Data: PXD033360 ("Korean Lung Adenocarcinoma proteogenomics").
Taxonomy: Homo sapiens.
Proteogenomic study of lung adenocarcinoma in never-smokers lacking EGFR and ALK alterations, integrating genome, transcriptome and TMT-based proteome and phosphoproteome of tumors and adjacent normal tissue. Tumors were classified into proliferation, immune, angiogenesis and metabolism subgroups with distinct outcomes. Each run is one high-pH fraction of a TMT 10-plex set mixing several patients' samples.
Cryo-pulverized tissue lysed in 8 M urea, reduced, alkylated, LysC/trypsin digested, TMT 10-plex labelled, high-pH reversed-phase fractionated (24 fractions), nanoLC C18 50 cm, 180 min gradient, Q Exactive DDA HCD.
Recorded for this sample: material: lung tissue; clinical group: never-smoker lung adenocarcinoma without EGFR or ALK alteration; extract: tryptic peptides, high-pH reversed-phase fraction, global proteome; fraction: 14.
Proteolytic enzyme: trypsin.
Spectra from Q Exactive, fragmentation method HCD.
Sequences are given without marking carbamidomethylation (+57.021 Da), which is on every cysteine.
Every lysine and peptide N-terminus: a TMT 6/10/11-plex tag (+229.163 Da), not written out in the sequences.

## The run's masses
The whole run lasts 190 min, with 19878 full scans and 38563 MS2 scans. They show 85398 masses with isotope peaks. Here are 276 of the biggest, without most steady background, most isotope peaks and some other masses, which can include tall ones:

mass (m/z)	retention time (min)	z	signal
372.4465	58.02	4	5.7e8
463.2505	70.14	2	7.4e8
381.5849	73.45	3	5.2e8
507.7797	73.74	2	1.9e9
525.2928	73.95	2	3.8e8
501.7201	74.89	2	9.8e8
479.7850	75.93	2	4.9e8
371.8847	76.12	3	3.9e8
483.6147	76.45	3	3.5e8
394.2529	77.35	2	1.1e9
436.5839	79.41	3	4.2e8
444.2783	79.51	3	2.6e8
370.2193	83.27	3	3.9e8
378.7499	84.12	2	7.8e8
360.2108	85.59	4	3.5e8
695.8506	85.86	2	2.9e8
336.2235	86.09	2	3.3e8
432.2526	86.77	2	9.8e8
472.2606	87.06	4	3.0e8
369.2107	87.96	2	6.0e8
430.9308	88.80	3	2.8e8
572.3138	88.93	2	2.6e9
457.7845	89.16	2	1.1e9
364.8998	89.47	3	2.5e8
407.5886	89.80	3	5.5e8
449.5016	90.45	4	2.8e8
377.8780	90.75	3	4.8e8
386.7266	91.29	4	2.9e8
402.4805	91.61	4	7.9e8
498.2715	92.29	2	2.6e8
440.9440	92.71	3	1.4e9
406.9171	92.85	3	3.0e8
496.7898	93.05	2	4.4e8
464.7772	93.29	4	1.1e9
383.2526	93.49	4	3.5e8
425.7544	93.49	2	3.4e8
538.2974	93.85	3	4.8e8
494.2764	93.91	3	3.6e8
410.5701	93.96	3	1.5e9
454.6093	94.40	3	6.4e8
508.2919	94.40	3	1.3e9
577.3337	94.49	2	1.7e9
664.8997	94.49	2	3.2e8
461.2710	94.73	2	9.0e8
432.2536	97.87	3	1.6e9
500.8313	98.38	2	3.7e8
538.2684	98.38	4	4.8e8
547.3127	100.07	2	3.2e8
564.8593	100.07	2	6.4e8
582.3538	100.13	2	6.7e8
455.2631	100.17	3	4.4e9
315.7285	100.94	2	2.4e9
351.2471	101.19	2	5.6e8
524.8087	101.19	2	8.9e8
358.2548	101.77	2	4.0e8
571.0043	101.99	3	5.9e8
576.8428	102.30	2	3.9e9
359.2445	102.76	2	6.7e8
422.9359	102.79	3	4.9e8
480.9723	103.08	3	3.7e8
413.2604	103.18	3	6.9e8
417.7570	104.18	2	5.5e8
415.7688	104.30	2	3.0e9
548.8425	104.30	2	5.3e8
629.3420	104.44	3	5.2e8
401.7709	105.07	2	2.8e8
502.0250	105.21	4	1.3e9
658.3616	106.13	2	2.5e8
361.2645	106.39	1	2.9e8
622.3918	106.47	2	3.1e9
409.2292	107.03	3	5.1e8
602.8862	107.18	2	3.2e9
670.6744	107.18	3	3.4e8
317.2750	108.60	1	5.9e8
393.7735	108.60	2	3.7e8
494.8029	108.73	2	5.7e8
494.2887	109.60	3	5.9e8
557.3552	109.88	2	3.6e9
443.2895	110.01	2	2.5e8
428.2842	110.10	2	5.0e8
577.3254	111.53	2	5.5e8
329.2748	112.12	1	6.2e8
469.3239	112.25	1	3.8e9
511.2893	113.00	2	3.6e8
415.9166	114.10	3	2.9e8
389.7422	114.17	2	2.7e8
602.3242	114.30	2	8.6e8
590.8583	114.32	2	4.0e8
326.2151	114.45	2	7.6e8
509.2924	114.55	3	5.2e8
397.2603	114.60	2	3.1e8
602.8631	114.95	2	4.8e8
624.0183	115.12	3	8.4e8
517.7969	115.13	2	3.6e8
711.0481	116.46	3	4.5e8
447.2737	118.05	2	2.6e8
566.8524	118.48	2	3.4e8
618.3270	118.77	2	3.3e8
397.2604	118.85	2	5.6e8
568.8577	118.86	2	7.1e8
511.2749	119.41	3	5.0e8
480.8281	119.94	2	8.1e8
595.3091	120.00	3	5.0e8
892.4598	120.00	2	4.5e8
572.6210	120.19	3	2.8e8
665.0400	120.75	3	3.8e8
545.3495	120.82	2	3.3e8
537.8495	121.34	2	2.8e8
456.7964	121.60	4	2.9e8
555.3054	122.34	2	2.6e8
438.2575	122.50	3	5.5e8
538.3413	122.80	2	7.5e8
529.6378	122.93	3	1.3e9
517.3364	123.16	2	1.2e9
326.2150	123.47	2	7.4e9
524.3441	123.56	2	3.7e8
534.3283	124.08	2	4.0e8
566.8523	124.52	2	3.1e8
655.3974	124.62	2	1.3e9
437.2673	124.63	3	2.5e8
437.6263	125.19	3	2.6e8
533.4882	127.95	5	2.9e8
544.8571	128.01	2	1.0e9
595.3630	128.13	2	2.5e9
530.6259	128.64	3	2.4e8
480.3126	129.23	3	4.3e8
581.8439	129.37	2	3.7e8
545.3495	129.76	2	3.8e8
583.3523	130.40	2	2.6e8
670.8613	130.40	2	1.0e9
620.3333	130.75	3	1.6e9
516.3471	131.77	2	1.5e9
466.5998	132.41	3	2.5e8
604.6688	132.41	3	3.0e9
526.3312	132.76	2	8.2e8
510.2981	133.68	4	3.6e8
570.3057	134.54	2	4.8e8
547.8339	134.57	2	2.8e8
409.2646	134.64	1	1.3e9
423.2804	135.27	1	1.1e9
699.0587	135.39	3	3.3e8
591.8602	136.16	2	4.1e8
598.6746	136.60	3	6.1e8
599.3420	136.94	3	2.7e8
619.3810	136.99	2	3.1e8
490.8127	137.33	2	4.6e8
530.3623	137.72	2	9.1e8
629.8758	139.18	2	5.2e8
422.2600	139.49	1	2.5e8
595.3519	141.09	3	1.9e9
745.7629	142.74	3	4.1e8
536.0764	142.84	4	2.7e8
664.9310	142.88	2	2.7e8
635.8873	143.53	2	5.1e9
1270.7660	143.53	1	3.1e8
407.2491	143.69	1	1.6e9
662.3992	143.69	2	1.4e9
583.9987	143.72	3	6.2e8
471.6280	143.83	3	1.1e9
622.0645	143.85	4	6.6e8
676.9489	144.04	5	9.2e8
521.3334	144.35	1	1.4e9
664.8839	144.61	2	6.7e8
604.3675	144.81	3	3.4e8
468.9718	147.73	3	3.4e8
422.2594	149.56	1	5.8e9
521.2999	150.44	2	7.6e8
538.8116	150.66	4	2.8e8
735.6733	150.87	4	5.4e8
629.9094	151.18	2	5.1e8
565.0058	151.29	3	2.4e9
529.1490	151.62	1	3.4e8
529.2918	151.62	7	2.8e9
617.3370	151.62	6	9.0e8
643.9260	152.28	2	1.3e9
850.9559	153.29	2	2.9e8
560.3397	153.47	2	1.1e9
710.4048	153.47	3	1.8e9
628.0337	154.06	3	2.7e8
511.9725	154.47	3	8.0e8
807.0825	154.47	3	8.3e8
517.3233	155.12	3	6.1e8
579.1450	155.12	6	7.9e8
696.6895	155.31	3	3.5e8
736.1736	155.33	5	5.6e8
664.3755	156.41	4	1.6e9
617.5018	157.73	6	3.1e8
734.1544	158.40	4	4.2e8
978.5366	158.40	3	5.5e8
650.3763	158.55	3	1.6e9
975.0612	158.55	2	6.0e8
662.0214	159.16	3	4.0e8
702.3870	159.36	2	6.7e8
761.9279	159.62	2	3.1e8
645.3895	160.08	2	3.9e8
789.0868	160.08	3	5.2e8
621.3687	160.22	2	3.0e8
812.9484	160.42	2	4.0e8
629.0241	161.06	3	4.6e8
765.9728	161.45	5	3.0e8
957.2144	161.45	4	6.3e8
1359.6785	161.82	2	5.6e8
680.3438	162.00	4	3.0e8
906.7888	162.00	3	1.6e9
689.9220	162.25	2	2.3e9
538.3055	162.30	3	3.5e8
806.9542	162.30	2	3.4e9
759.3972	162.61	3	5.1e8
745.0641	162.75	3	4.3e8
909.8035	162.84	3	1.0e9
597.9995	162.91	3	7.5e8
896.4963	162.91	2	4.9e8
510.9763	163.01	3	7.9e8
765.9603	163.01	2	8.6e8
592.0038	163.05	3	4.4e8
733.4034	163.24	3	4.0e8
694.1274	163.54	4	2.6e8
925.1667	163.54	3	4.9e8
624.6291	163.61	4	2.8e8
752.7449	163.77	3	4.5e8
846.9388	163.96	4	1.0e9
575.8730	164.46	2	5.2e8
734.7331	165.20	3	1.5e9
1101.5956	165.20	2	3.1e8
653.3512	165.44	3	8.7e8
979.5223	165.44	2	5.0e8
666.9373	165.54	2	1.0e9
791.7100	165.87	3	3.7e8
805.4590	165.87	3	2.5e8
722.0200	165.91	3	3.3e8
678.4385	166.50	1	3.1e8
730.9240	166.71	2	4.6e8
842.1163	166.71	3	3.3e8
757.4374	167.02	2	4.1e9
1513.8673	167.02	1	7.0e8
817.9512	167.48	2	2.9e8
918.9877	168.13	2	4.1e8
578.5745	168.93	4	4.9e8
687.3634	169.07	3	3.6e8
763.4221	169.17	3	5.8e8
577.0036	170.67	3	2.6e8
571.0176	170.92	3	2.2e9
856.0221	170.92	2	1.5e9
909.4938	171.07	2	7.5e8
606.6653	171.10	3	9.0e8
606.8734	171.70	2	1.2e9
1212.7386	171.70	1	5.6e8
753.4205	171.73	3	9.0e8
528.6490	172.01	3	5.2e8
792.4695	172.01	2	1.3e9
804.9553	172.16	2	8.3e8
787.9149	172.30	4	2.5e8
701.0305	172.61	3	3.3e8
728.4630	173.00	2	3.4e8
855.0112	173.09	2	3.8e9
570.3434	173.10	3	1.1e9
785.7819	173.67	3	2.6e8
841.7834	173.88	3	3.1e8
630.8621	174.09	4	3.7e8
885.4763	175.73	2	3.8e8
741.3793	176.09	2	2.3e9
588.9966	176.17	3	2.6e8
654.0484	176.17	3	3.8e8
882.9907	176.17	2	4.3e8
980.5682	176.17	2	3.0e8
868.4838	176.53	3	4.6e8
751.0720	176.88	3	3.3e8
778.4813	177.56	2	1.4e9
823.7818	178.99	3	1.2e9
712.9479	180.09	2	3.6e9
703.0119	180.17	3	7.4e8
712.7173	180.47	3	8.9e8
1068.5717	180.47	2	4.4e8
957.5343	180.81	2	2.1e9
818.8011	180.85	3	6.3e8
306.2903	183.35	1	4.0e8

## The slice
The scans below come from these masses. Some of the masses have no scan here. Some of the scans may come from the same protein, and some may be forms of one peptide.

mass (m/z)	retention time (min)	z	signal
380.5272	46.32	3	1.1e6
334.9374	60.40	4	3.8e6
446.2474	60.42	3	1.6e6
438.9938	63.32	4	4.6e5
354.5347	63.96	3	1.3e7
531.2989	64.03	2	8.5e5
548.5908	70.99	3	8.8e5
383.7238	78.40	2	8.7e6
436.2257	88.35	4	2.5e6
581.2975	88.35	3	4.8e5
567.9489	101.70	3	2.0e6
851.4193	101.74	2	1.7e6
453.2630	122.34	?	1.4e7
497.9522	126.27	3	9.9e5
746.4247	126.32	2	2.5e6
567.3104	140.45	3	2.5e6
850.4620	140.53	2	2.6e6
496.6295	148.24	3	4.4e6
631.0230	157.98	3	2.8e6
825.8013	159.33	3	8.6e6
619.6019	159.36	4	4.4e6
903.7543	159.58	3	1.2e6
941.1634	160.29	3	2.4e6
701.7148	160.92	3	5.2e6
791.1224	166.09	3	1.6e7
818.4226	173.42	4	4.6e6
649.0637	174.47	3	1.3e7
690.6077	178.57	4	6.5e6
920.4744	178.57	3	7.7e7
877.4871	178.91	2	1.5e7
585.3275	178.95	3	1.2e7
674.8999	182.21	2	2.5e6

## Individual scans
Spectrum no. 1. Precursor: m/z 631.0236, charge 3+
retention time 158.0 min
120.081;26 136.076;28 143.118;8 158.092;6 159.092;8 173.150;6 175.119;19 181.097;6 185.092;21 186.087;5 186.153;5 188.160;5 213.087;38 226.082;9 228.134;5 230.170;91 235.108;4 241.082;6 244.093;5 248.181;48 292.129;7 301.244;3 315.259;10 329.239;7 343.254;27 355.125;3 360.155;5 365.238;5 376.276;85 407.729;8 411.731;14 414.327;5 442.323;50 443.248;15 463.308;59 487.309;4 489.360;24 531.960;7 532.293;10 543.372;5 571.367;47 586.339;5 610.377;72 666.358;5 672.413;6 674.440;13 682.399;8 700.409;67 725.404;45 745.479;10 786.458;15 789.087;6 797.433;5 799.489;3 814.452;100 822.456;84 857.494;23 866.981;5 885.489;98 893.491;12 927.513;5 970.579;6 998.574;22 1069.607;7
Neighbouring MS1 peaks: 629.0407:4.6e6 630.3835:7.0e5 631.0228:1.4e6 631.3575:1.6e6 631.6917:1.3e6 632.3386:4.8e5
Assignment: LVEENALAPDFSK
ID confidence: 99%
Marked peaks: {"immonium F": 120.081, "int NA-CO": 158.092, "int PD-CO": 185.092, "int NA": 186.087, "int PD": 213.087, "int EN-H2O": 226.082, "intact tag": 230.170, "int FS": 235.108, "int EN": 244.093, "a1": 315.259, "b1": 343.254, "int PDF": 360.155, "y1": 376.276, "y5^2": 411.731, "a2": 414.327, "b2": 442.323, "y2": 463.308, "a3": 543.372, "b3": 571.367, "y3": 610.377, "a4": 672.413, "b4-H2O": 682.399, "b4": 700.409, "y4": 725.404, "a5": 786.458, "b5": 814.452, "y5": 822.456, "a6": 857.494, "b6": 885.489, "y6": 893.491, "a7": 970.579, "b7": 998.574, "b8": 1069.607}

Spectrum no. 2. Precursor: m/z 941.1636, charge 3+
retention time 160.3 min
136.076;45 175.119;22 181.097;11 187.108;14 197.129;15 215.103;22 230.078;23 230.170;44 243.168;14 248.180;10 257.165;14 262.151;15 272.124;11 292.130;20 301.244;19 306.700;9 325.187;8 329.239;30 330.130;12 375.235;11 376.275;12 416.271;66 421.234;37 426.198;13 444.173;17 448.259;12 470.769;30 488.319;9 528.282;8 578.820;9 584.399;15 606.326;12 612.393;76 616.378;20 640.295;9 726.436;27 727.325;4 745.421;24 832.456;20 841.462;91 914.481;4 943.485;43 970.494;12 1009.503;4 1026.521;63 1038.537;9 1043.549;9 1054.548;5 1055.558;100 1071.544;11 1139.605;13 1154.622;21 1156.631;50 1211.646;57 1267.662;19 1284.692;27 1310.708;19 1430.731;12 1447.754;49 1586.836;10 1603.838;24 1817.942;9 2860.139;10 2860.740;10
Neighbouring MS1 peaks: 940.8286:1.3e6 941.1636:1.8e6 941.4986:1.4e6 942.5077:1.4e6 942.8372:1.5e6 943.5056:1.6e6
Assignment: VSPVNDVDVGVYQLM[+15.9949]QSEQLLSR
ID confidence: 90%
Marked peaks: {"immonium Y": 136.076, "y1": 175.119, "int DV-CO": 187.108, "int PV": 197.129, "int DV": 215.103, "int ND": 230.078, "intact tag": 230.170, "y2": 262.151, "int DVG": 272.124, "int YQ": 292.130, "a1": 301.244, "b1": 329.239, "int DVD": 330.130, "y3": 375.235, "b2": 416.271, "int PVND": 426.198, "int NDVD": 444.173, "y4": 488.319, "a4": 584.399, "b4": 612.393, "y5": 616.378, "int PVNDVD": 640.295, "b5": 726.436, "y6": 745.421, "y7": 832.456, "b6": 841.462, "y8-NH3": 943.485, "b8-NH3": 1038.537, "y9-CH4SO": 1043.549, "b8": 1055.558, "b9": 1154.622, "y10-CH4SO": 1156.631, "b10": 1211.646, "y11-CH4SO": 1284.692, "b11": 1310.708, "y12-CH4SO": 1447.754, "y14-CH4SO": 1603.838, "y16-CH4SO": 1817.942}

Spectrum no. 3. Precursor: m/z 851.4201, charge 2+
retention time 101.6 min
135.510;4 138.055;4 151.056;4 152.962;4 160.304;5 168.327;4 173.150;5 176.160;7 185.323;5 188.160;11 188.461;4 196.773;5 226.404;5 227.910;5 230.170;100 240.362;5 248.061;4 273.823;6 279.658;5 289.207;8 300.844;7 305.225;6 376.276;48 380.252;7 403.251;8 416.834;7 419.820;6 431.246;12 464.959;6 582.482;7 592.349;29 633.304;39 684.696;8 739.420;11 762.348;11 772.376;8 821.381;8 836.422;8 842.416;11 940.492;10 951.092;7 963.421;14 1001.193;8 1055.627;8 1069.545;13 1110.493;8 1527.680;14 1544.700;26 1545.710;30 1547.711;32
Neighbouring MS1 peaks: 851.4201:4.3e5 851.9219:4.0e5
Assignment: SNSDESNFSEK
ID confidence: 99%
Marked peaks: {"intact tag": 230.170, "a1": 289.207, "y1": 376.276, "a2": 403.251, "b2": 431.246, "y3": 592.349, "b4": 633.304, "y4": 739.420, "b5": 762.348, "parent-H2O^2": 842.416, "y6": 940.492, "b7": 963.421, "y7": 1069.545, "b8": 1110.493}

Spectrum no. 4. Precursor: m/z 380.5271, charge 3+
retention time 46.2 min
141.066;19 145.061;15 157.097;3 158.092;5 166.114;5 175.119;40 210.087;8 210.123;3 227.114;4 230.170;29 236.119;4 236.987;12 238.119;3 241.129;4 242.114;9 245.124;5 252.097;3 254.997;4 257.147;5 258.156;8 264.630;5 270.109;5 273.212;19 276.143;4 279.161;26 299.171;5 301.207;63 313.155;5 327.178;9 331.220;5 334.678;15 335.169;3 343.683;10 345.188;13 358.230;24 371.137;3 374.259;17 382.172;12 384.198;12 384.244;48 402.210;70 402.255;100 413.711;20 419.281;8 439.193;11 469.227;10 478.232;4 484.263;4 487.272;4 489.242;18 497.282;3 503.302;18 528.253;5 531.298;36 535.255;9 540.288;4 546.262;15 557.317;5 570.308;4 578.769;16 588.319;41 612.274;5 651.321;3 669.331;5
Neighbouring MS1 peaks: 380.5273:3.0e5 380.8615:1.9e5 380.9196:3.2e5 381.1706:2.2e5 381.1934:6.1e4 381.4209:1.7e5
Assignment: no confident match

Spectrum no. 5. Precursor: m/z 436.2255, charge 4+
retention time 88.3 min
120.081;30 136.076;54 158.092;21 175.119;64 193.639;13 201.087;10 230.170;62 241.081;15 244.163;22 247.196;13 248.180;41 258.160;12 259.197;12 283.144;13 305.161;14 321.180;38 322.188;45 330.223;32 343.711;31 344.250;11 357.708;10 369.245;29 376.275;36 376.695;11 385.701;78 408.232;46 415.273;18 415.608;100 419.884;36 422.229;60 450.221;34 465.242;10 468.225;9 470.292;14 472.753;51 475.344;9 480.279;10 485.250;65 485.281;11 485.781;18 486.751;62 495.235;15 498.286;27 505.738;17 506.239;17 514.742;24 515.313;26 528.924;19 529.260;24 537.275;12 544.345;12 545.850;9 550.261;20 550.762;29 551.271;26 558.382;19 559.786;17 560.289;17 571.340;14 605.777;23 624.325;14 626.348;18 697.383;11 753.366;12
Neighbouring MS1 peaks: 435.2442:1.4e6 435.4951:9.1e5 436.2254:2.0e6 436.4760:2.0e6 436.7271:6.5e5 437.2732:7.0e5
Assignment: REQAEEERYFR
ID confidence: 99%
Marked peaks: {"immonium F": 120.081, "immonium Y": 136.076, "y1-NH3": 158.092, "y1": 175.119, "b1^2": 193.639, "int AE": 201.087, "intact tag": 230.170, "b2^2": 258.160, "y2-NH3": 305.161, "y4^2": 321.180, "y2": 322.188, "b4^2": 357.708, "y5-H2O^2": 376.695, "y5^2": 385.701, "b8^3": 419.884, "b5^2": 422.229, "y6^2": 450.221, "y3-NH3": 468.225, "y3": 485.250, "b6^2": 486.751, "b2-NH3": 498.286, "y7-H2O^2": 505.738, "y7-H2O^2+i": 506.239, "y7^2": 514.742, "b2": 515.313, "y8^2": 550.261, "b7^2": 551.271, "y9-NH3^2": 605.777, "y4-NH3": 624.325, "b3-NH3": 626.348, "b4-NH3": 697.383, "y5-NH3": 753.366}

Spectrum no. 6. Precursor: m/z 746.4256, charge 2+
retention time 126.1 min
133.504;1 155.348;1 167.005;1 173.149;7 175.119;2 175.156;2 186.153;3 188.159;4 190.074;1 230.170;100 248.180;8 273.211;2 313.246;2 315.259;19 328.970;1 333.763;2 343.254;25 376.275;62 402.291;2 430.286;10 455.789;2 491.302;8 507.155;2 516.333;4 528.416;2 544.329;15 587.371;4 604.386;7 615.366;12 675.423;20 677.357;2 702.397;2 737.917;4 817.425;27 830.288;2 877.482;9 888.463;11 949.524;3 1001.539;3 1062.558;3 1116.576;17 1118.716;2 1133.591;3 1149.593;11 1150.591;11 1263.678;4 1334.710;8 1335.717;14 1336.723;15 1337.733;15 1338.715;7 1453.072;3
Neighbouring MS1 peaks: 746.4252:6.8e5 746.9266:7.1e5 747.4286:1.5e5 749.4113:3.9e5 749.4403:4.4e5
Assignment: ISNASDALDK
ID confidence: 99%
Marked peaks: {"intact tag": 230.170, "a1": 315.259, "b1": 343.254, "y1": 376.275, "a2": 402.291, "b2": 430.286, "y2": 491.302, "a3": 516.333, "b3": 544.329, "a4": 587.371, "y3": 604.386, "b4": 615.366, "y4": 675.423, "b5": 702.397, "parent-NH3^2": 737.917, "b6": 817.425, "y6": 877.482, "b7": 888.463, "b8": 1001.539, "y8": 1062.558, "b9": 1116.576, "y9": 1149.593, "y9+i": 1150.591}

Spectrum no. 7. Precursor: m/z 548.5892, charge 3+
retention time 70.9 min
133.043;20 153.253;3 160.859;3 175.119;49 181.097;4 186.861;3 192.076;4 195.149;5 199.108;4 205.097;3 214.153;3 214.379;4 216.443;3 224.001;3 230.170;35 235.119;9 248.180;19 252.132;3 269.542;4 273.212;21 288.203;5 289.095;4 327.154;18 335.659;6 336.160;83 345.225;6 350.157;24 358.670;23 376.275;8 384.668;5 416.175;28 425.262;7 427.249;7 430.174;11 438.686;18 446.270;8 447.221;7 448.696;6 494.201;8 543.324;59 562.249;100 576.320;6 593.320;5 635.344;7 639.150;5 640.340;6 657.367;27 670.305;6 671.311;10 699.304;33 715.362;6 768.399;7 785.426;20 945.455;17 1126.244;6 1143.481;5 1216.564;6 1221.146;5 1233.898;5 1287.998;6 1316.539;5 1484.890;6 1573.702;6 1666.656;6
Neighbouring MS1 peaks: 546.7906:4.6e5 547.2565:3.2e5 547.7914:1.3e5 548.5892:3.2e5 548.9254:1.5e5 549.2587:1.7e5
Assignment: GCDHCQNPTAVR
ID confidence: 99%
Marked peaks: {"immonium C(cam)": 133.043, "y1": 175.119, "int PT-H2O": 181.097, "int PT": 199.108, "intact tag": 230.170, "int CQ": 289.095, "y3": 345.225, "b4^2": 350.157, "b5^2": 430.174, "y4": 446.270, "b2": 447.221, "b6^2": 494.201, "y5": 543.324, "b3": 562.249, "y6-NH3": 640.340, "y6": 657.367, "a4": 671.311, "b4": 699.304, "y7-NH3": 768.399, "y7": 785.426, "y8": 945.455}

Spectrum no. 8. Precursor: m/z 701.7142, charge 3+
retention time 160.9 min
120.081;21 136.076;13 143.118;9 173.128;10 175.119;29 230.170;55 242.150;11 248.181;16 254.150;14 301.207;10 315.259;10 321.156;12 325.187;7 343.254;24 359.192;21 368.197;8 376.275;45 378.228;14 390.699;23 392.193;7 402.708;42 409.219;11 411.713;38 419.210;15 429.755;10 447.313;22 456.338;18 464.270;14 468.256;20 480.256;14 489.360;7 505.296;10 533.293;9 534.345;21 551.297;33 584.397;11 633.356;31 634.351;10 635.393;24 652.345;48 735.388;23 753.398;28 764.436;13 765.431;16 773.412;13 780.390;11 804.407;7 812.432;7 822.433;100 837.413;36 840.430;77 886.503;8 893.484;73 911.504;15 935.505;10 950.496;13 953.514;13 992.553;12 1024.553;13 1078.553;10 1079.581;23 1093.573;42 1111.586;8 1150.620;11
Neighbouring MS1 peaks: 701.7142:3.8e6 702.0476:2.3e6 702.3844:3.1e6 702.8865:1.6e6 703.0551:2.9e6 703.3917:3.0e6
Assignment: AYSTTSIASVAGLTAAAYR
ID confidence: 99%
Marked peaks: {"immonium Y": 136.076, "y1": 175.119, "intact tag": 230.170, "int AGL": 242.150, "b1": 301.207, "y2-NH3": 321.156, "int SIAS": 359.192, "y3-NH3": 392.193, "y3": 409.219, "b2": 464.270, "y4": 480.256, "b3-H2O": 533.293, "b3": 551.297, "b4": 652.345, "b5-H2O": 735.388, "b5": 753.398, "y7": 765.431, "a6": 812.432, "b6": 840.430, "y9": 893.484, "b7-H2O": 935.505, "b7": 953.514, "y10": 992.553, "b8": 1024.553, "y11": 1079.581, "b9-H2O": 1093.573, "b9": 1111.586, "y12": 1150.620}

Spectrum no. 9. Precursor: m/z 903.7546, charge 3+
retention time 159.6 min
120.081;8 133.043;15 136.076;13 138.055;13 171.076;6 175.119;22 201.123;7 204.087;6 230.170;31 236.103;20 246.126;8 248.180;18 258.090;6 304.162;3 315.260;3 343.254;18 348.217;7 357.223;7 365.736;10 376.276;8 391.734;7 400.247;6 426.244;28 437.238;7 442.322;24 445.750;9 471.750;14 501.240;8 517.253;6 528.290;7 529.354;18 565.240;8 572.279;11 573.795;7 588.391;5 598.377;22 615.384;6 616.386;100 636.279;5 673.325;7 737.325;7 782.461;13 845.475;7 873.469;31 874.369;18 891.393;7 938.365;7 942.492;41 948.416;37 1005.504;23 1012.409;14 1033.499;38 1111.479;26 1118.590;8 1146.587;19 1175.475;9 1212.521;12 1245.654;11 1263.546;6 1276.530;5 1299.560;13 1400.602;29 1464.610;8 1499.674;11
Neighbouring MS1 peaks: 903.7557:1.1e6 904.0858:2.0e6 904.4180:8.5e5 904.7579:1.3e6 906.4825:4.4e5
Assignment: LVSSPCCIVTSTYGW[+31.9898]TANM[+15.9949]ER
ID confidence: 90%
Marked peaks: {"immonium C(cam)": 133.043, "immonium Y": 136.076, "y1": 175.119, "int VT": 201.123, "intact tag": 230.170, "int PC": 258.090, "y2": 304.162, "a1": 315.260, "b1": 343.254, "b2": 442.322, "y4-CH4SO": 501.240, "b3": 529.354, "y4": 565.240, "y5-CH4SO": 572.279, "a4": 588.391, "b4-H2O": 598.377, "b4": 616.386, "y5": 636.279, "y6-CH4SO": 673.325, "y6": 737.325, "a6": 845.475, "b6": 873.469, "y7-CH4SO": 891.393, "y7-NH3": 938.365, "y8-CH4SO": 948.416, "a7": 1005.504, "y8": 1012.409, "b7": 1033.499, "y9-CH4SO": 1111.479, "a8": 1118.590, "b8": 1146.587, "y9": 1175.475, "y10-CH4SO": 1212.521, "b9": 1245.654, "y10": 1276.530, "y11-CH4SO": 1299.560, "y12-CH4SO": 1400.602, "y12": 1464.610, "y13-CH4SO": 1499.674}

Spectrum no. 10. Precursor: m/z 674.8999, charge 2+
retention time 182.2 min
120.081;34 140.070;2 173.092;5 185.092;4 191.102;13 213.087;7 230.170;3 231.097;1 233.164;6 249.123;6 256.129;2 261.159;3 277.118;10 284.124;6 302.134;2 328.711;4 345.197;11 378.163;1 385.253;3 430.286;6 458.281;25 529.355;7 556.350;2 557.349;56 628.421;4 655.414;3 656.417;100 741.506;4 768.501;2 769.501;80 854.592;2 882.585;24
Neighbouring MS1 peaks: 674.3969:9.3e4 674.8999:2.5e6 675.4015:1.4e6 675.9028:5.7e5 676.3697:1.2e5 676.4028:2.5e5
Assignment: DLVVLLFETA
ID confidence: 99%
Marked peaks: {"immonium F": 120.081, "y2-H2O": 173.092, "y2": 191.102, "int ET-H2O": 213.087, "intact tag": 230.170, "int ET": 231.097, "int LF-CO": 233.164, "int FE-CO": 249.123, "int LF": 261.159, "int FE": 277.118, "y3-H2O": 302.134, "b1": 345.197, "int FET": 378.163, "a2": 430.286, "b2": 458.281, "a3": 529.355, "b3": 557.349, "a4": 628.421, "b4": 656.417, "a5": 741.506, "b5": 769.501, "a6": 854.592, "b6": 882.585}

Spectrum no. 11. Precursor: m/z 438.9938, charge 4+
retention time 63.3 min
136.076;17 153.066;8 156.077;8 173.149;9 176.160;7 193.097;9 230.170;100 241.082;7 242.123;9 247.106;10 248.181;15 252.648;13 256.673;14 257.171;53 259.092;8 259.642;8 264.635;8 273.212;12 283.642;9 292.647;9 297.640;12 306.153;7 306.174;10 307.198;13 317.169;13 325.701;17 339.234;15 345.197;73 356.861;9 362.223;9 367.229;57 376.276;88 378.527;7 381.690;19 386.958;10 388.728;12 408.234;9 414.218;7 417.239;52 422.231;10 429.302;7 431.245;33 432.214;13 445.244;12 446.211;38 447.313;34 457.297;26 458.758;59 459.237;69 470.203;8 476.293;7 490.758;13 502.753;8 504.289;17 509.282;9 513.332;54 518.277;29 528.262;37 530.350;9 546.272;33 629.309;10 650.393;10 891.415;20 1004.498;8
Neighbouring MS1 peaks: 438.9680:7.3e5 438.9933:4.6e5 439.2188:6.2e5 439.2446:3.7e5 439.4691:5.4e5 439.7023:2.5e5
Assignment: HHEEEIVHHK
ID confidence: 99%
Marked peaks: {"intact tag": 230.170, "b2^2": 252.648, "y2^2": 257.171, "b3^2": 317.169, "y3^2": 325.701, "a1": 339.234, "b1": 367.229, "y1": 376.276, "b4^2": 381.690, "b8^3": 414.218, "b5^2": 446.211, "a2": 476.293, "b6^2": 502.753, "b2": 504.289, "y2": 513.332, "y3": 650.393, "b5": 891.415, "b6": 1004.498}

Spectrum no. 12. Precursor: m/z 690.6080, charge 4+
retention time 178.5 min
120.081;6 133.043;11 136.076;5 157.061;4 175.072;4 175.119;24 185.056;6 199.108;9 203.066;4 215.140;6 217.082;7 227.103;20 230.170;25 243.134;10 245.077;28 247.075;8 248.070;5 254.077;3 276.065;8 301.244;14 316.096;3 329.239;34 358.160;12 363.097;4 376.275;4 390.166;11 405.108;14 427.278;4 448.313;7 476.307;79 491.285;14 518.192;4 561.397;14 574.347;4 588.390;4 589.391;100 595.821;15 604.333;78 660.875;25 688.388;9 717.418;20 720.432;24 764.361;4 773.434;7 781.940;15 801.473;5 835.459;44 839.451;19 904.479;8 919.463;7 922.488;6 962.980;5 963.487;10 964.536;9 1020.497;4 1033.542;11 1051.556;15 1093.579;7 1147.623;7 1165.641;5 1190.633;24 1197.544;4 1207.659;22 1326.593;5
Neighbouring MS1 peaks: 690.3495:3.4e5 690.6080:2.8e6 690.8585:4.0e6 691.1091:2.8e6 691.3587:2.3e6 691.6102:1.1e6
Assignment: VFIMDSCDELIPEYLNFIRGV
ID confidence: 99%
Marked peaks: {"immonium F": 120.081, "immonium C(cam)": 133.043, "immonium Y": 136.076, "int DS-CO": 175.072, "int DS-H2O": 185.056, "int PE-CO": 199.108, "int DS": 203.066, "int EL-CO": 215.140, "int DE-CO": 217.082, "int PE": 227.103, "intact tag": 230.170, "int EL": 243.134, "int DE": 245.077, "int MD": 247.075, "int SC": 248.070, "int CD": 276.065, "a1": 301.244, "b1": 329.239, "int DEL": 358.160, "int DSC": 363.097, "int PEY": 390.166, "int CDE": 405.108, "a2": 448.313, "b2": 476.307, "y8^2": 491.285, "int CDEL": 518.192, "a3": 561.397, "b3": 589.391, "y10-NH3^2": 595.821, "y10^2": 604.333, "y11^2": 660.875, "y6-NH3": 688.388, "y12^2": 717.418, "b4": 720.432, "int PEYLNF": 764.361, "y13-NH3^2": 773.434, "y13^2": 781.940, "y7-NH3": 801.473, "b5": 835.459, "y14^2": 839.451, "b6-H2O": 904.479, "y15^2": 919.463, "b6": 922.488, "y16^2": 962.980, "y16^2+i": 963.487, "y8-NH3": 964.536, "y17^2": 1020.497, "y9-NH3": 1093.579, "y10-NH3": 1190.633, "b8": 1197.544, "y10": 1207.659, "b9": 1326.593}

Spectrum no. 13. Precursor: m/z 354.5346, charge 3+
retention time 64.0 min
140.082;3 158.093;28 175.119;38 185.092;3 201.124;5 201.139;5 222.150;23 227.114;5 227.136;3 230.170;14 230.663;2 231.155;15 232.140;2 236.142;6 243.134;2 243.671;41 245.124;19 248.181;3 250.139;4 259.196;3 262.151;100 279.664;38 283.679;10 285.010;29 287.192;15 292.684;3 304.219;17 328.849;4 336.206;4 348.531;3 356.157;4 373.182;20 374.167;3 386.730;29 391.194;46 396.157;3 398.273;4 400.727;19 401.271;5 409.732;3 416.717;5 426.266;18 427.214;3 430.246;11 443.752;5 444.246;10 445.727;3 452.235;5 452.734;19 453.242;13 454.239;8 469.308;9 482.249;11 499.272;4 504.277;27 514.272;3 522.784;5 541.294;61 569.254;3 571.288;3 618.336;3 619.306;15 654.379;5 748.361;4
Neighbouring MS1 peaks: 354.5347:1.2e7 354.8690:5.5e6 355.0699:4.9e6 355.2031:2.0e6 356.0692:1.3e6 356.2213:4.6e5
Assignment: GRDLESR
ID confidence: 99%
Marked peaks: {"y1-NH3": 158.093, "y1": 175.119, "b2^2": 222.150, "intact tag": 230.170, "int LE": 243.134, "y2-NH3": 245.124, "a1": 259.196, "y2": 262.151, "b3^2": 279.664, "b1": 287.192, "b4^2": 336.206, "parent-H2O^3": 348.531, "y3-H2O": 373.182, "y3-NH3": 374.167, "y3": 391.194, "b5^2": 400.727, "b2-NH3": 426.266, "b6^2": 444.246, "y4": 504.277, "b3-NH3": 541.294, "y5": 619.306, "b4-NH3": 654.379}

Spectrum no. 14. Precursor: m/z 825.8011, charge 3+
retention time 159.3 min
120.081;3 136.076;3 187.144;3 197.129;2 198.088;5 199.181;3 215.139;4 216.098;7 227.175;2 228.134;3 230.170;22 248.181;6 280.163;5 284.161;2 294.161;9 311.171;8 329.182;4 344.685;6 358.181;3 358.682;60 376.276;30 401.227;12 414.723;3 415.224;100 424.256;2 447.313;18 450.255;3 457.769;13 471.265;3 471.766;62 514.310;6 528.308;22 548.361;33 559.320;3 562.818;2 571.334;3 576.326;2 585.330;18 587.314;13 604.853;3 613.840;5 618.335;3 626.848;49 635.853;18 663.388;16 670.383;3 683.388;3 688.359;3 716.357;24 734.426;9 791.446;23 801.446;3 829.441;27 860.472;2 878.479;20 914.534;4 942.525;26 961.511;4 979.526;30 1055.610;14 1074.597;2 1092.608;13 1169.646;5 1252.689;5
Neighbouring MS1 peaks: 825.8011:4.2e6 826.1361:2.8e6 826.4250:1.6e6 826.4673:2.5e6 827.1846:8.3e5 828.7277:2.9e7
Assignment: YGHELLINTLITSGADTAK
ID confidence: 99%
Marked peaks: {"immonium Y": 136.076, "int TL-CO": 187.144, "int TL-H2O": 197.129, "int NT-H2O": 198.088, "int LL-CO": 199.181, "int TL": 215.139, "int NT": 216.098, "int LL": 227.175, "int IN": 228.134, "intact tag": 230.170, "b3^2": 294.161, "int INT-H2O": 311.171, "int INT": 329.182, "b4^2": 358.682, "y1": 376.276, "b5^2": 415.224, "y2": 447.313, "b2": 450.255, "b6^2": 471.766, "b7^2": 528.308, "y3": 548.361, "a3": 559.320, "b8-H2O^2": 576.326, "b8^2": 585.330, "b3": 587.314, "b9-H2O^2": 626.848, "b9^2": 635.853, "y4": 663.388, "b10-H2O^2": 683.388, "a4": 688.359, "b4": 716.357, "y5": 734.426, "y6": 791.446, "a5": 801.446, "b5": 829.441, "y7-H2O": 860.472, "y7": 878.479, "a6": 914.534, "b6": 942.525, "y8-H2O": 961.511, "y8": 979.526, "b7": 1055.610, "y9-H2O": 1074.597, "y9": 1092.608, "b8": 1169.646, "b9-H2O": 1252.689}

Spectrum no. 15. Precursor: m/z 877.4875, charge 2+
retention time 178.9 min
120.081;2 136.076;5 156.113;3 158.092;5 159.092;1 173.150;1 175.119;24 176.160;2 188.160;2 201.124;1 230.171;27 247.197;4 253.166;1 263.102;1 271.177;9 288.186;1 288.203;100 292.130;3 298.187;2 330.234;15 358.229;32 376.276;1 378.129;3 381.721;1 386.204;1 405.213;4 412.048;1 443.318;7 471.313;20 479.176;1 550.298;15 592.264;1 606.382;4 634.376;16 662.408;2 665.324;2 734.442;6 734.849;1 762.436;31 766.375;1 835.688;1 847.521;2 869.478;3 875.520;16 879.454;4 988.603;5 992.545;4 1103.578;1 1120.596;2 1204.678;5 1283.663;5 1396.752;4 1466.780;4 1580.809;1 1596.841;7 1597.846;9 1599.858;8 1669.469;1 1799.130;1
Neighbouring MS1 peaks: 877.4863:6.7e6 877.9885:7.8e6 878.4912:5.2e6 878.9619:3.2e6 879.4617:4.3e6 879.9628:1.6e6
Assignment: QLYQILTDFDIR
ID confidence: 99%
Marked peaks: {"immonium F": 120.081, "immonium Y": 136.076, "y1-NH3": 158.092, "y1": 175.119, "intact tag": 230.171, "int DF": 263.102, "y2-NH3": 271.177, "y2": 288.203, "int YQ": 292.130, "a1": 330.234, "b1": 358.229, "int DFD": 378.129, "y3-NH3": 386.204, "int LYQ": 405.213, "a2": 443.318, "b2": 471.313, "int TDFD": 479.176, "y4": 550.298, "a3": 606.382, "b3": 634.376, "y5": 665.324, "a4": 734.442, "b4": 762.436, "y6": 766.375, "a5": 847.521, "b5": 875.520, "y7": 879.454, "b6": 988.603, "y8": 992.545, "y9-NH3": 1103.578, "y9": 1120.596, "b8": 1204.678, "y10": 1283.663, "y11": 1396.752, "b10": 1466.780}

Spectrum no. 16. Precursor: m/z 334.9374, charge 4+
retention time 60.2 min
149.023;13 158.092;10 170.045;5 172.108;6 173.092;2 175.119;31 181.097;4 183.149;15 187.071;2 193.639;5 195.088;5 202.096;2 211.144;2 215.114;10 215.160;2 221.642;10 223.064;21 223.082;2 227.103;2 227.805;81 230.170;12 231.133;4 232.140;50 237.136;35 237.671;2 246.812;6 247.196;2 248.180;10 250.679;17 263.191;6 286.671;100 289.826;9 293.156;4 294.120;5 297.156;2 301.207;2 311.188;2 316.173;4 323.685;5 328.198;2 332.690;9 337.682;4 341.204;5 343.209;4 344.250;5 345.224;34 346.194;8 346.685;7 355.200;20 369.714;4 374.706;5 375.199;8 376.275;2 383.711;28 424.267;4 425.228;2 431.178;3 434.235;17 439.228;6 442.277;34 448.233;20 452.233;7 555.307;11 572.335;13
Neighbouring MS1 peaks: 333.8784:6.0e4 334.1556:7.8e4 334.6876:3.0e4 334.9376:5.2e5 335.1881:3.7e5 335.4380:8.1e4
Assignment: RADHGEPIGR
ID confidence: 99%
Marked peaks: {"y1-NH3": 158.092, "y1": 175.119, "int PI-CO": 183.149, "int AD": 187.071, "b1^2": 193.639, "int HG": 195.088, "int PI": 211.144, "y2-NH3": 215.114, "y4^2": 221.642, "int EP": 227.103, "intact tag": 230.170, "y2": 232.140, "b4^3": 237.136, "b3^2": 286.671, "y3-NH3": 328.198, "y3": 345.224, "b4-H2O^2": 346.194, "b4-NH3^2": 346.685, "b4^2": 355.200, "b5-H2O^2": 374.706, "b5-NH3^2": 375.199, "b5^2": 383.711, "y4-H2O": 424.267, "b6-H2O^2": 439.228, "y4": 442.277, "b6^2": 448.233, "b3-NH3": 555.307, "b3": 572.335}

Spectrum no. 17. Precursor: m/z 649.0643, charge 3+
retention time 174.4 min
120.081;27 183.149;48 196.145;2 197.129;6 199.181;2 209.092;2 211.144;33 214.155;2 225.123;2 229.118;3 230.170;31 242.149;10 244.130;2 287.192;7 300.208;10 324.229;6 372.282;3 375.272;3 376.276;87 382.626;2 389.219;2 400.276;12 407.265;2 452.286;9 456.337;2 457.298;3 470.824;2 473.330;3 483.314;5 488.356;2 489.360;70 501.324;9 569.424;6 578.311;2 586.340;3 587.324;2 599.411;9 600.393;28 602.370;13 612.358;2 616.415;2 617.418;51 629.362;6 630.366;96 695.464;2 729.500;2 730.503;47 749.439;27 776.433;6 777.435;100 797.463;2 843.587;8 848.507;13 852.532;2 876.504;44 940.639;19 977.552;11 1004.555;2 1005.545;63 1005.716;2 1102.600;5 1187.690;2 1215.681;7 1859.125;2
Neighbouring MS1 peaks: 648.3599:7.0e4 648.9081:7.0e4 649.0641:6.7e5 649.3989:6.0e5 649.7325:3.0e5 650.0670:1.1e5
Assignment: GLTEFVEPIIQIK
ID confidence: 99%
Marked peaks: {"immonium F": 120.081, "int PI-CO": 183.149, "int PI": 211.144, "int IQ-CO": 214.155, "int VE": 229.118, "intact tag": 230.170, "int IQ": 242.149, "b1": 287.192, "int PII": 324.229, "a2": 372.282, "y1": 376.276, "b2": 400.276, "int PIIQ": 452.286, "y6^2": 470.824, "a3": 473.330, "b3-H2O": 483.314, "y2": 489.360, "b3": 501.324, "y3-H2O": 599.411, "y3-NH3": 600.393, "a4": 602.370, "b4-H2O": 612.358, "y3": 617.418, "b4": 630.366, "y4": 730.503, "a5": 749.439, "b5": 777.435, "y5": 843.587, "a6": 848.507, "b6": 876.504, "y6": 940.639, "a7": 977.552, "b7": 1005.545, "b8": 1102.600, "a9": 1187.690, "b9": 1215.681}

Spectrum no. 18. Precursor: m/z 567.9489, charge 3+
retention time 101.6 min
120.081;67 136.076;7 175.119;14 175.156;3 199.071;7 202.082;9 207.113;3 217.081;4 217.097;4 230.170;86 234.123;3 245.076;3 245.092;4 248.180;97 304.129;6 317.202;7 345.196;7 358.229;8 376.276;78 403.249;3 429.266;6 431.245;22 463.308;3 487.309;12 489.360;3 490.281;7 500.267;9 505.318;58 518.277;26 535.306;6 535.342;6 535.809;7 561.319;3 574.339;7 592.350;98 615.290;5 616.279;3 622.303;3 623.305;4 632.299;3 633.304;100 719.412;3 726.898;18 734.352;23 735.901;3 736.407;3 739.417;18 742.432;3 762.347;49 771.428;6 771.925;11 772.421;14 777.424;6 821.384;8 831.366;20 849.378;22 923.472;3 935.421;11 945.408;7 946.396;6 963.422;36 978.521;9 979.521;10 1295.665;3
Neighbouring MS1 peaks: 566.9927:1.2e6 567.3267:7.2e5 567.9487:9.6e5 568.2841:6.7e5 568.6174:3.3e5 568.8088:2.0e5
The same neutral mass as scan 3, at another charge and at about the same time. The peaks in common include scan 3's b2, b4, b5, b7, y1, y3 and y4.
Assignment: SNSDESNFSEK
ID confidence: 99%
Marked peaks: {"immonium F": 120.081, "int ES-H2O": 199.071, "int NS": 202.082, "int ES": 217.081, "intact tag": 230.170, "int DE": 245.076, "b1": 317.202, "y1": 376.276, "a2": 403.249, "b2": 431.245, "y2-H2O": 487.309, "a3": 490.281, "b3-H2O": 500.267, "y2": 505.318, "b3": 518.277, "y3-H2O": 574.339, "y3": 592.350, "b4-H2O": 615.290, "b4-NH3": 616.279, "b4": 633.304, "a5": 734.352, "y4": 739.417, "b5": 762.347, "a6": 821.384, "b6-H2O": 831.366, "b6": 849.378, "y6-NH3": 923.472, "a7": 935.421, "b7-H2O": 945.408, "b7-NH3": 946.396, "b7": 963.422}

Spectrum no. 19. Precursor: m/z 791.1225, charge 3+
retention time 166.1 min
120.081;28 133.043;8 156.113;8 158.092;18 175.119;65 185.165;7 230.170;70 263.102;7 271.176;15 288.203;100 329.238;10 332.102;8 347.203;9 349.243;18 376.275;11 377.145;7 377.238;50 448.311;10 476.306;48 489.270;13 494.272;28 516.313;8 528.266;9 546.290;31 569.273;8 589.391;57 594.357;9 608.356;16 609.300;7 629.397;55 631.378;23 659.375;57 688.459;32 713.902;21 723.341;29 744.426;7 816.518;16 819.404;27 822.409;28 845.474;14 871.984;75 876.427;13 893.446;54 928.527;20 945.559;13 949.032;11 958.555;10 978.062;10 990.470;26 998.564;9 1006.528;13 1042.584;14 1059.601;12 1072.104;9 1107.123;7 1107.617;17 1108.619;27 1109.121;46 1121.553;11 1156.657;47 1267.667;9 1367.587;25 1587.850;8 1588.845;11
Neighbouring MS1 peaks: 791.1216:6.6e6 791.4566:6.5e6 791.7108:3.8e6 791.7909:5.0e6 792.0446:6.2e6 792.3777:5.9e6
Assignment: FVLVQENRPTLTDIVELR
ID confidence: 99%
Marked peaks: {"immonium F": 120.081, "y1-NH3": 158.092, "y1": 175.119, "intact tag": 230.170, "y2-NH3": 271.176, "y2": 288.203, "a1": 349.243, "b1": 377.238, "a2": 448.311, "b2": 476.306, "y4": 516.313, "int PTLTD": 528.266, "b3": 589.391, "b8^2": 608.356, "y5": 629.397, "b4": 688.459, "y12^2": 713.902, "y6": 744.426, "b5": 816.518, "y7": 845.474, "b13^2": 871.984, "b14^2": 928.527, "b6": 945.559, "y8": 958.555, "b15^2": 978.062, "b16^2": 1042.584, "b7": 1059.601, "y10": 1156.657}
Probable second peptide in the scan: VCGLCGNFDDIAVNDFATR, 3+, precursor 791.71. Ions: y3 347.203, b2 489.270, y4 494.272, b3 546.290, y5 609.300, b4 659.375, y6 723.341, b5 819.404, y7 822.409, b6 876.427, y8 893.446, b7 990.470, y9 1006.528, y10 1121.553, b10 1367.587

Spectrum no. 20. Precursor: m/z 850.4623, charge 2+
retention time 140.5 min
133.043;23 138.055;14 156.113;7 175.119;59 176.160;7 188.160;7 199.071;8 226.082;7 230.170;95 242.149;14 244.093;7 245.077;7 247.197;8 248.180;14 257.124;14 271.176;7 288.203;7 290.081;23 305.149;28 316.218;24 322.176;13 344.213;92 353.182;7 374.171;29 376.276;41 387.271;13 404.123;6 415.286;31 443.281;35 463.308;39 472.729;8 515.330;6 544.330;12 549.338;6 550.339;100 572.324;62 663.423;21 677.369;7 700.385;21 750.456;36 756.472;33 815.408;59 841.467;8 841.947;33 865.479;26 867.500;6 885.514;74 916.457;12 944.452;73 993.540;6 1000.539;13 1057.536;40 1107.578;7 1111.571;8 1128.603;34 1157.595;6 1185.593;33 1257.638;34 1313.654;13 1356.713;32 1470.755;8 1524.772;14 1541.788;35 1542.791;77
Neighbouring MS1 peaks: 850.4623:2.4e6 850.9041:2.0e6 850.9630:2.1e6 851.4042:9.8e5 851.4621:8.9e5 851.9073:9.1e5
Assignment: NVEQDELQQVIR
ID confidence: 99%
Marked peaks: {"y1": 175.119, "intact tag": 230.170, "int LQ": 242.149, "int QD": 244.093, "int DE": 245.077, "int QQ": 257.124, "y2-NH3": 271.176, "y2": 288.203, "a1": 316.218, "b1": 344.213, "y3": 387.271, "a2": 415.286, "b2": 443.281, "y4": 515.330, "a3": 544.330, "b3": 572.324, "b4": 700.385, "y6": 756.472, "b5": 815.408, "parent-NH3^2": 841.947, "y7-H2O": 867.500, "y7": 885.514, "a6": 916.457, "b6": 944.452, "y8": 1000.539, "b7": 1057.536, "y9-NH3": 1111.571, "y9": 1128.603, "a8": 1157.595, "b8": 1185.593, "y10": 1257.638, "b9": 1313.654, "y11": 1356.713}

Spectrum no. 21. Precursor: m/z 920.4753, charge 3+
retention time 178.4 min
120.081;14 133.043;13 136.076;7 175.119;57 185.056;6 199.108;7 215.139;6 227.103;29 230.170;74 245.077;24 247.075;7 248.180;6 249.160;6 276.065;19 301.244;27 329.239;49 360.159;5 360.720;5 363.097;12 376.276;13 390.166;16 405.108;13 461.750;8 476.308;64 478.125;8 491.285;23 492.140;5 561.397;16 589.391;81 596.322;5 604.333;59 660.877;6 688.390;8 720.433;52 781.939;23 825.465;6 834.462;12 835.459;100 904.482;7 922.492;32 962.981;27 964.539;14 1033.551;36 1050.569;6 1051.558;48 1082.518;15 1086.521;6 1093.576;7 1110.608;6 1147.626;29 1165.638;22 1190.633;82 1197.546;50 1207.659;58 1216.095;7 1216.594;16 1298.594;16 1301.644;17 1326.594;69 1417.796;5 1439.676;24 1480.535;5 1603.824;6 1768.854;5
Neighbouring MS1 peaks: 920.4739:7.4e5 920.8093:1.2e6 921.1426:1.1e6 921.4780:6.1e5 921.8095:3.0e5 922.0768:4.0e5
Same neutral mass as scan 12, at another charge and at about the same time. The peaks in common include that scan's b8, b9, y8^2, y10, y10^2, y11^2, y13^2 and y16^2.
Assignment: VFIMDSCDELIPEYLNFIRGV
ID confidence: 90%
Marked peaks: {"immonium F": 120.081, "immonium C(cam)": 133.043, "immonium Y": 136.076, "int PE-CO": 199.108, "int PE": 227.103, "intact tag": 230.170, "int DE": 245.077, "int MD": 247.075, "int CD": 276.065, "a1": 301.244, "b1": 329.239, "int IMD": 360.159, "int DSC": 363.097, "int PEY": 390.166, "int CDE": 405.108, "b2": 476.308, "int DSCD": 478.125, "y8^2": 491.285, "int SCDE": 492.140, "a3": 561.397, "b3": 589.391, "y10^2": 604.333, "y11^2": 660.877, "y6-NH3": 688.390, "b4": 720.433, "y13^2": 781.939, "b5": 835.459, "b6-H2O": 904.482, "b6": 922.492, "y16^2": 962.981, "y8-NH3": 964.539, "b7": 1082.518, "y9-NH3": 1093.576, "y9": 1110.608, "y10-NH3": 1190.633, "b8": 1197.546, "y10": 1207.659, "y20^2": 1216.095, "y20^2+i": 1216.594, "a9": 1298.594, "b9": 1326.594, "b10": 1439.676}

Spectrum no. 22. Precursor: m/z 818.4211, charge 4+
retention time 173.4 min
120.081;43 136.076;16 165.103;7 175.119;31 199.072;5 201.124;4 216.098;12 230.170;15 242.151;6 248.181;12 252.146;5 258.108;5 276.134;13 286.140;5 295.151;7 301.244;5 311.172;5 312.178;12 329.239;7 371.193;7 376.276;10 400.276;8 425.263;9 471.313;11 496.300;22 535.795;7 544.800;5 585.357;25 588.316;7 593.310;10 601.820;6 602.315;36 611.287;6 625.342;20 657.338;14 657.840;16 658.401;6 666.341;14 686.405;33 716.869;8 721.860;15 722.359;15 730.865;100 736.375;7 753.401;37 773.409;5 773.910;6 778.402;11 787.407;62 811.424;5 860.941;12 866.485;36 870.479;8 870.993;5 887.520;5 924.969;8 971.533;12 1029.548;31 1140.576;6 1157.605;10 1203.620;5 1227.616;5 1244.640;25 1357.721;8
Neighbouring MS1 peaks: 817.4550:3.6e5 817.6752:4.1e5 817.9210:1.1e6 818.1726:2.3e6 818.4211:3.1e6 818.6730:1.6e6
Assignment: VAANTPSM[+15.9949]YSQELFQLSQYLQEALHR isolated at M+1
ID confidence: 95%
Marked peaks: {"immonium F": 120.081, "immonium Y": 136.076, "y1": 175.119, "int LS": 201.124, "int NT": 216.098, "intact tag": 230.170, "int QL": 242.151, "int QE": 258.108, "int FQ": 276.134, "int TPS": 286.140, "y2-NH3": 295.151, "a1": 301.244, "y2": 312.178, "b1": 329.239, "int QEL": 371.193, "b2": 400.276, "y3": 425.263, "b3": 471.313, "y4": 496.300, "b4": 585.357, "y5": 625.342, "b5": 686.405, "y6-NH3": 736.375, "y6": 753.401, "y7": 866.485, "y8": 1029.548, "y9-NH3": 1140.576, "y9": 1157.605, "b10-CH4SO": 1203.620, "y10-NH3": 1227.616, "y10": 1244.640, "y11": 1357.721}

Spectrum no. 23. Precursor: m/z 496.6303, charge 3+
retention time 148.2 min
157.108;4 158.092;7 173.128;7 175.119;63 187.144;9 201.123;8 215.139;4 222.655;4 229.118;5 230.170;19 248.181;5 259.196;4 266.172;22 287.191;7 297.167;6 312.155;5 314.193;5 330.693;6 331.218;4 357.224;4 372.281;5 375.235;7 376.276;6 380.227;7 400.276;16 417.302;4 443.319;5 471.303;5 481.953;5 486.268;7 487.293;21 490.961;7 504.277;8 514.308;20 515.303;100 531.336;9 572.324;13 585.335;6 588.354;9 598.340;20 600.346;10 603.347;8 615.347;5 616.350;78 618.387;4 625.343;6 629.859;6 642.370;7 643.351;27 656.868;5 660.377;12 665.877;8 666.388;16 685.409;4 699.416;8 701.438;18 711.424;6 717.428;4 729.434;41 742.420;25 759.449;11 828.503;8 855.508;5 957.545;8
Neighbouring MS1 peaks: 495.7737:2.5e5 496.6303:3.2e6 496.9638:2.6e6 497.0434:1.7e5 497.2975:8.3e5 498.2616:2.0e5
Assignment: GLDTLVESIRR
ID confidence: 99%
Marked peaks: {"y1-H2O": 157.108, "y1-NH3": 158.092, "int SI-CO": 173.128, "y1": 175.119, "int TL-CO": 187.144, "int SI": 201.123, "int TL": 215.139, "y3^2": 222.655, "int LD": 229.118, "intact tag": 230.170, "a1": 259.196, "y4^2": 266.172, "b1": 287.191, "y2-NH3": 314.193, "y5^2": 330.693, "y2": 331.218, "int SIR": 357.224, "a2": 372.281, "y6^2": 380.227, "b2": 400.276, "int ESIR": 486.268, "y8^2": 487.293, "y4-NH3": 514.308, "b3": 515.303, "y4": 531.336, "a4": 588.354, "b4-H2O": 598.340, "b4": 616.350, "y5-H2O": 642.370, "y5-NH3": 643.351, "y5": 660.377, "a5": 701.438, "b5-H2O": 711.424, "b5": 729.434, "y6-NH3": 742.420, "y6": 759.449, "b6": 828.503, "y7-NH3": 855.508, "b7": 957.545}

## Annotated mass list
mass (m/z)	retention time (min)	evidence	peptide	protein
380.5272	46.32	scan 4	unassigned	-
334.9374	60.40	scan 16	RADHGEPIGR	HSP90AB1
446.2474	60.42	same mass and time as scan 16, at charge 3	RADHGEPIGR	HSP90AB1
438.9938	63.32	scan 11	HHEEEIVHHK	ATP5IF1
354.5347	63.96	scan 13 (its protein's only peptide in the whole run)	GRDLESR	BROX (rests on one peptide)
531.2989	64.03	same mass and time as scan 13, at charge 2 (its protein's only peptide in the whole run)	GRDLESR	BROX (rests on one peptide)
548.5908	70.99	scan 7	GCDHCQNPTAVR	RECQL5
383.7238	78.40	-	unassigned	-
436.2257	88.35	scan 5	REQAEEERYFR	ATP5IF1
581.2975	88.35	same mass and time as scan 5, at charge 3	REQAEEERYFR	ATP5IF1
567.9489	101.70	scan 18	SNSDESNFSEK	BCL10
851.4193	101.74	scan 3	SNSDESNFSEK	BCL10
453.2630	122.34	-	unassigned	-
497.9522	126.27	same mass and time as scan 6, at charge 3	ISNASDALDK	HSP90AB1 (or a close relative)
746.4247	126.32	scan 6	ISNASDALDK	HSP90AB1 (or a close relative)
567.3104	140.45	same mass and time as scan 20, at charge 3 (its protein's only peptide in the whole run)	NVEQDELQQVIR	ITPRID2 (rests on one peptide)
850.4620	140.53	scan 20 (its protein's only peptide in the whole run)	NVEQDELQQVIR	ITPRID2 (rests on one peptide)
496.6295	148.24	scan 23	GLDTLVESIRR	BCL10
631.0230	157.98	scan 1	LVEENALAPDFSK	MMRN1
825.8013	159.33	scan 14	YGHELLINTLITSGADTAK	ANKRD28 (or a close relative)
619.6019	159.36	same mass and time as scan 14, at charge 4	YGHELLINTLITSGADTAK	ANKRD28 (or a close relative)
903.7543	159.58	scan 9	LVSSPCCIVTSTYGW[+31.9898]TANM[+15.9949]ER	HSP90AB1
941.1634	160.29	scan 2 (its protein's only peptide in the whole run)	VSPVNDVDVGVYQLM[+15.9949]QSEQLLSR	CHMP7 (rests on one peptide)
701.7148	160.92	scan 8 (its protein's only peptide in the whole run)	AYSTTSIASVAGLTAAAYR	NDUFA11 (rests on one peptide)
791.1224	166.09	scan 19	FVLVQENRPTLTDIVELR	MMRN1
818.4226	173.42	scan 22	VAANTPSM[+15.9949]YSQELFQLSQYLQEALHR isolated at M+1	SLMAP
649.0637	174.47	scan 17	GLTEFVEPIIQIK	MMRN1
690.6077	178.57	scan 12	VFIMDSCDELIPEYLNFIRGV	HSP90AB1
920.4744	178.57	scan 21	VFIMDSCDELIPEYLNFIRGV	HSP90AB1
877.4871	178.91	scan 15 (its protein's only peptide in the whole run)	QLYQILTDFDIR	CSNK2A2 (rests on one peptide)
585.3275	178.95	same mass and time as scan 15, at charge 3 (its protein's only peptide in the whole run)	QLYQILTDFDIR	CSNK2A2 (rests on one peptide)
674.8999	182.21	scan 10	DLVVLLFETA	HSP90AB1 (or a close relative)

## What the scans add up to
- Scans 1, 17 and 19: 3 peptides of Multimerin-1 (MMRN1, Q13201). These scans cover residues 443-460, 962-974 and 1080-1092 of its 1228 residues.
- Scans 3, 18 and 23: 2 peptides of B-cell lymphoma/leukemia 10 (BCL10, O95999). These scans cover residues 78-88 and 136-146 of its 233 residues.
- Scans 5 and 11: 2 peptides of ATPase inhibitor, mitochondrial (ATP5IF1, Q9UII2). These scans cover residues 50-60 and 73-82 of its 106 residues.
- Scans 6, 9, 10, 12, 16 and 21: 5 peptides of Heat shock protein HSP 90-beta (HSP90AB1, P08238). These scans cover residues 44-53, 168-177, 360-380, 584-604 and 653-662 of its 724 residues. 2 of the peptides could also come from a close relative.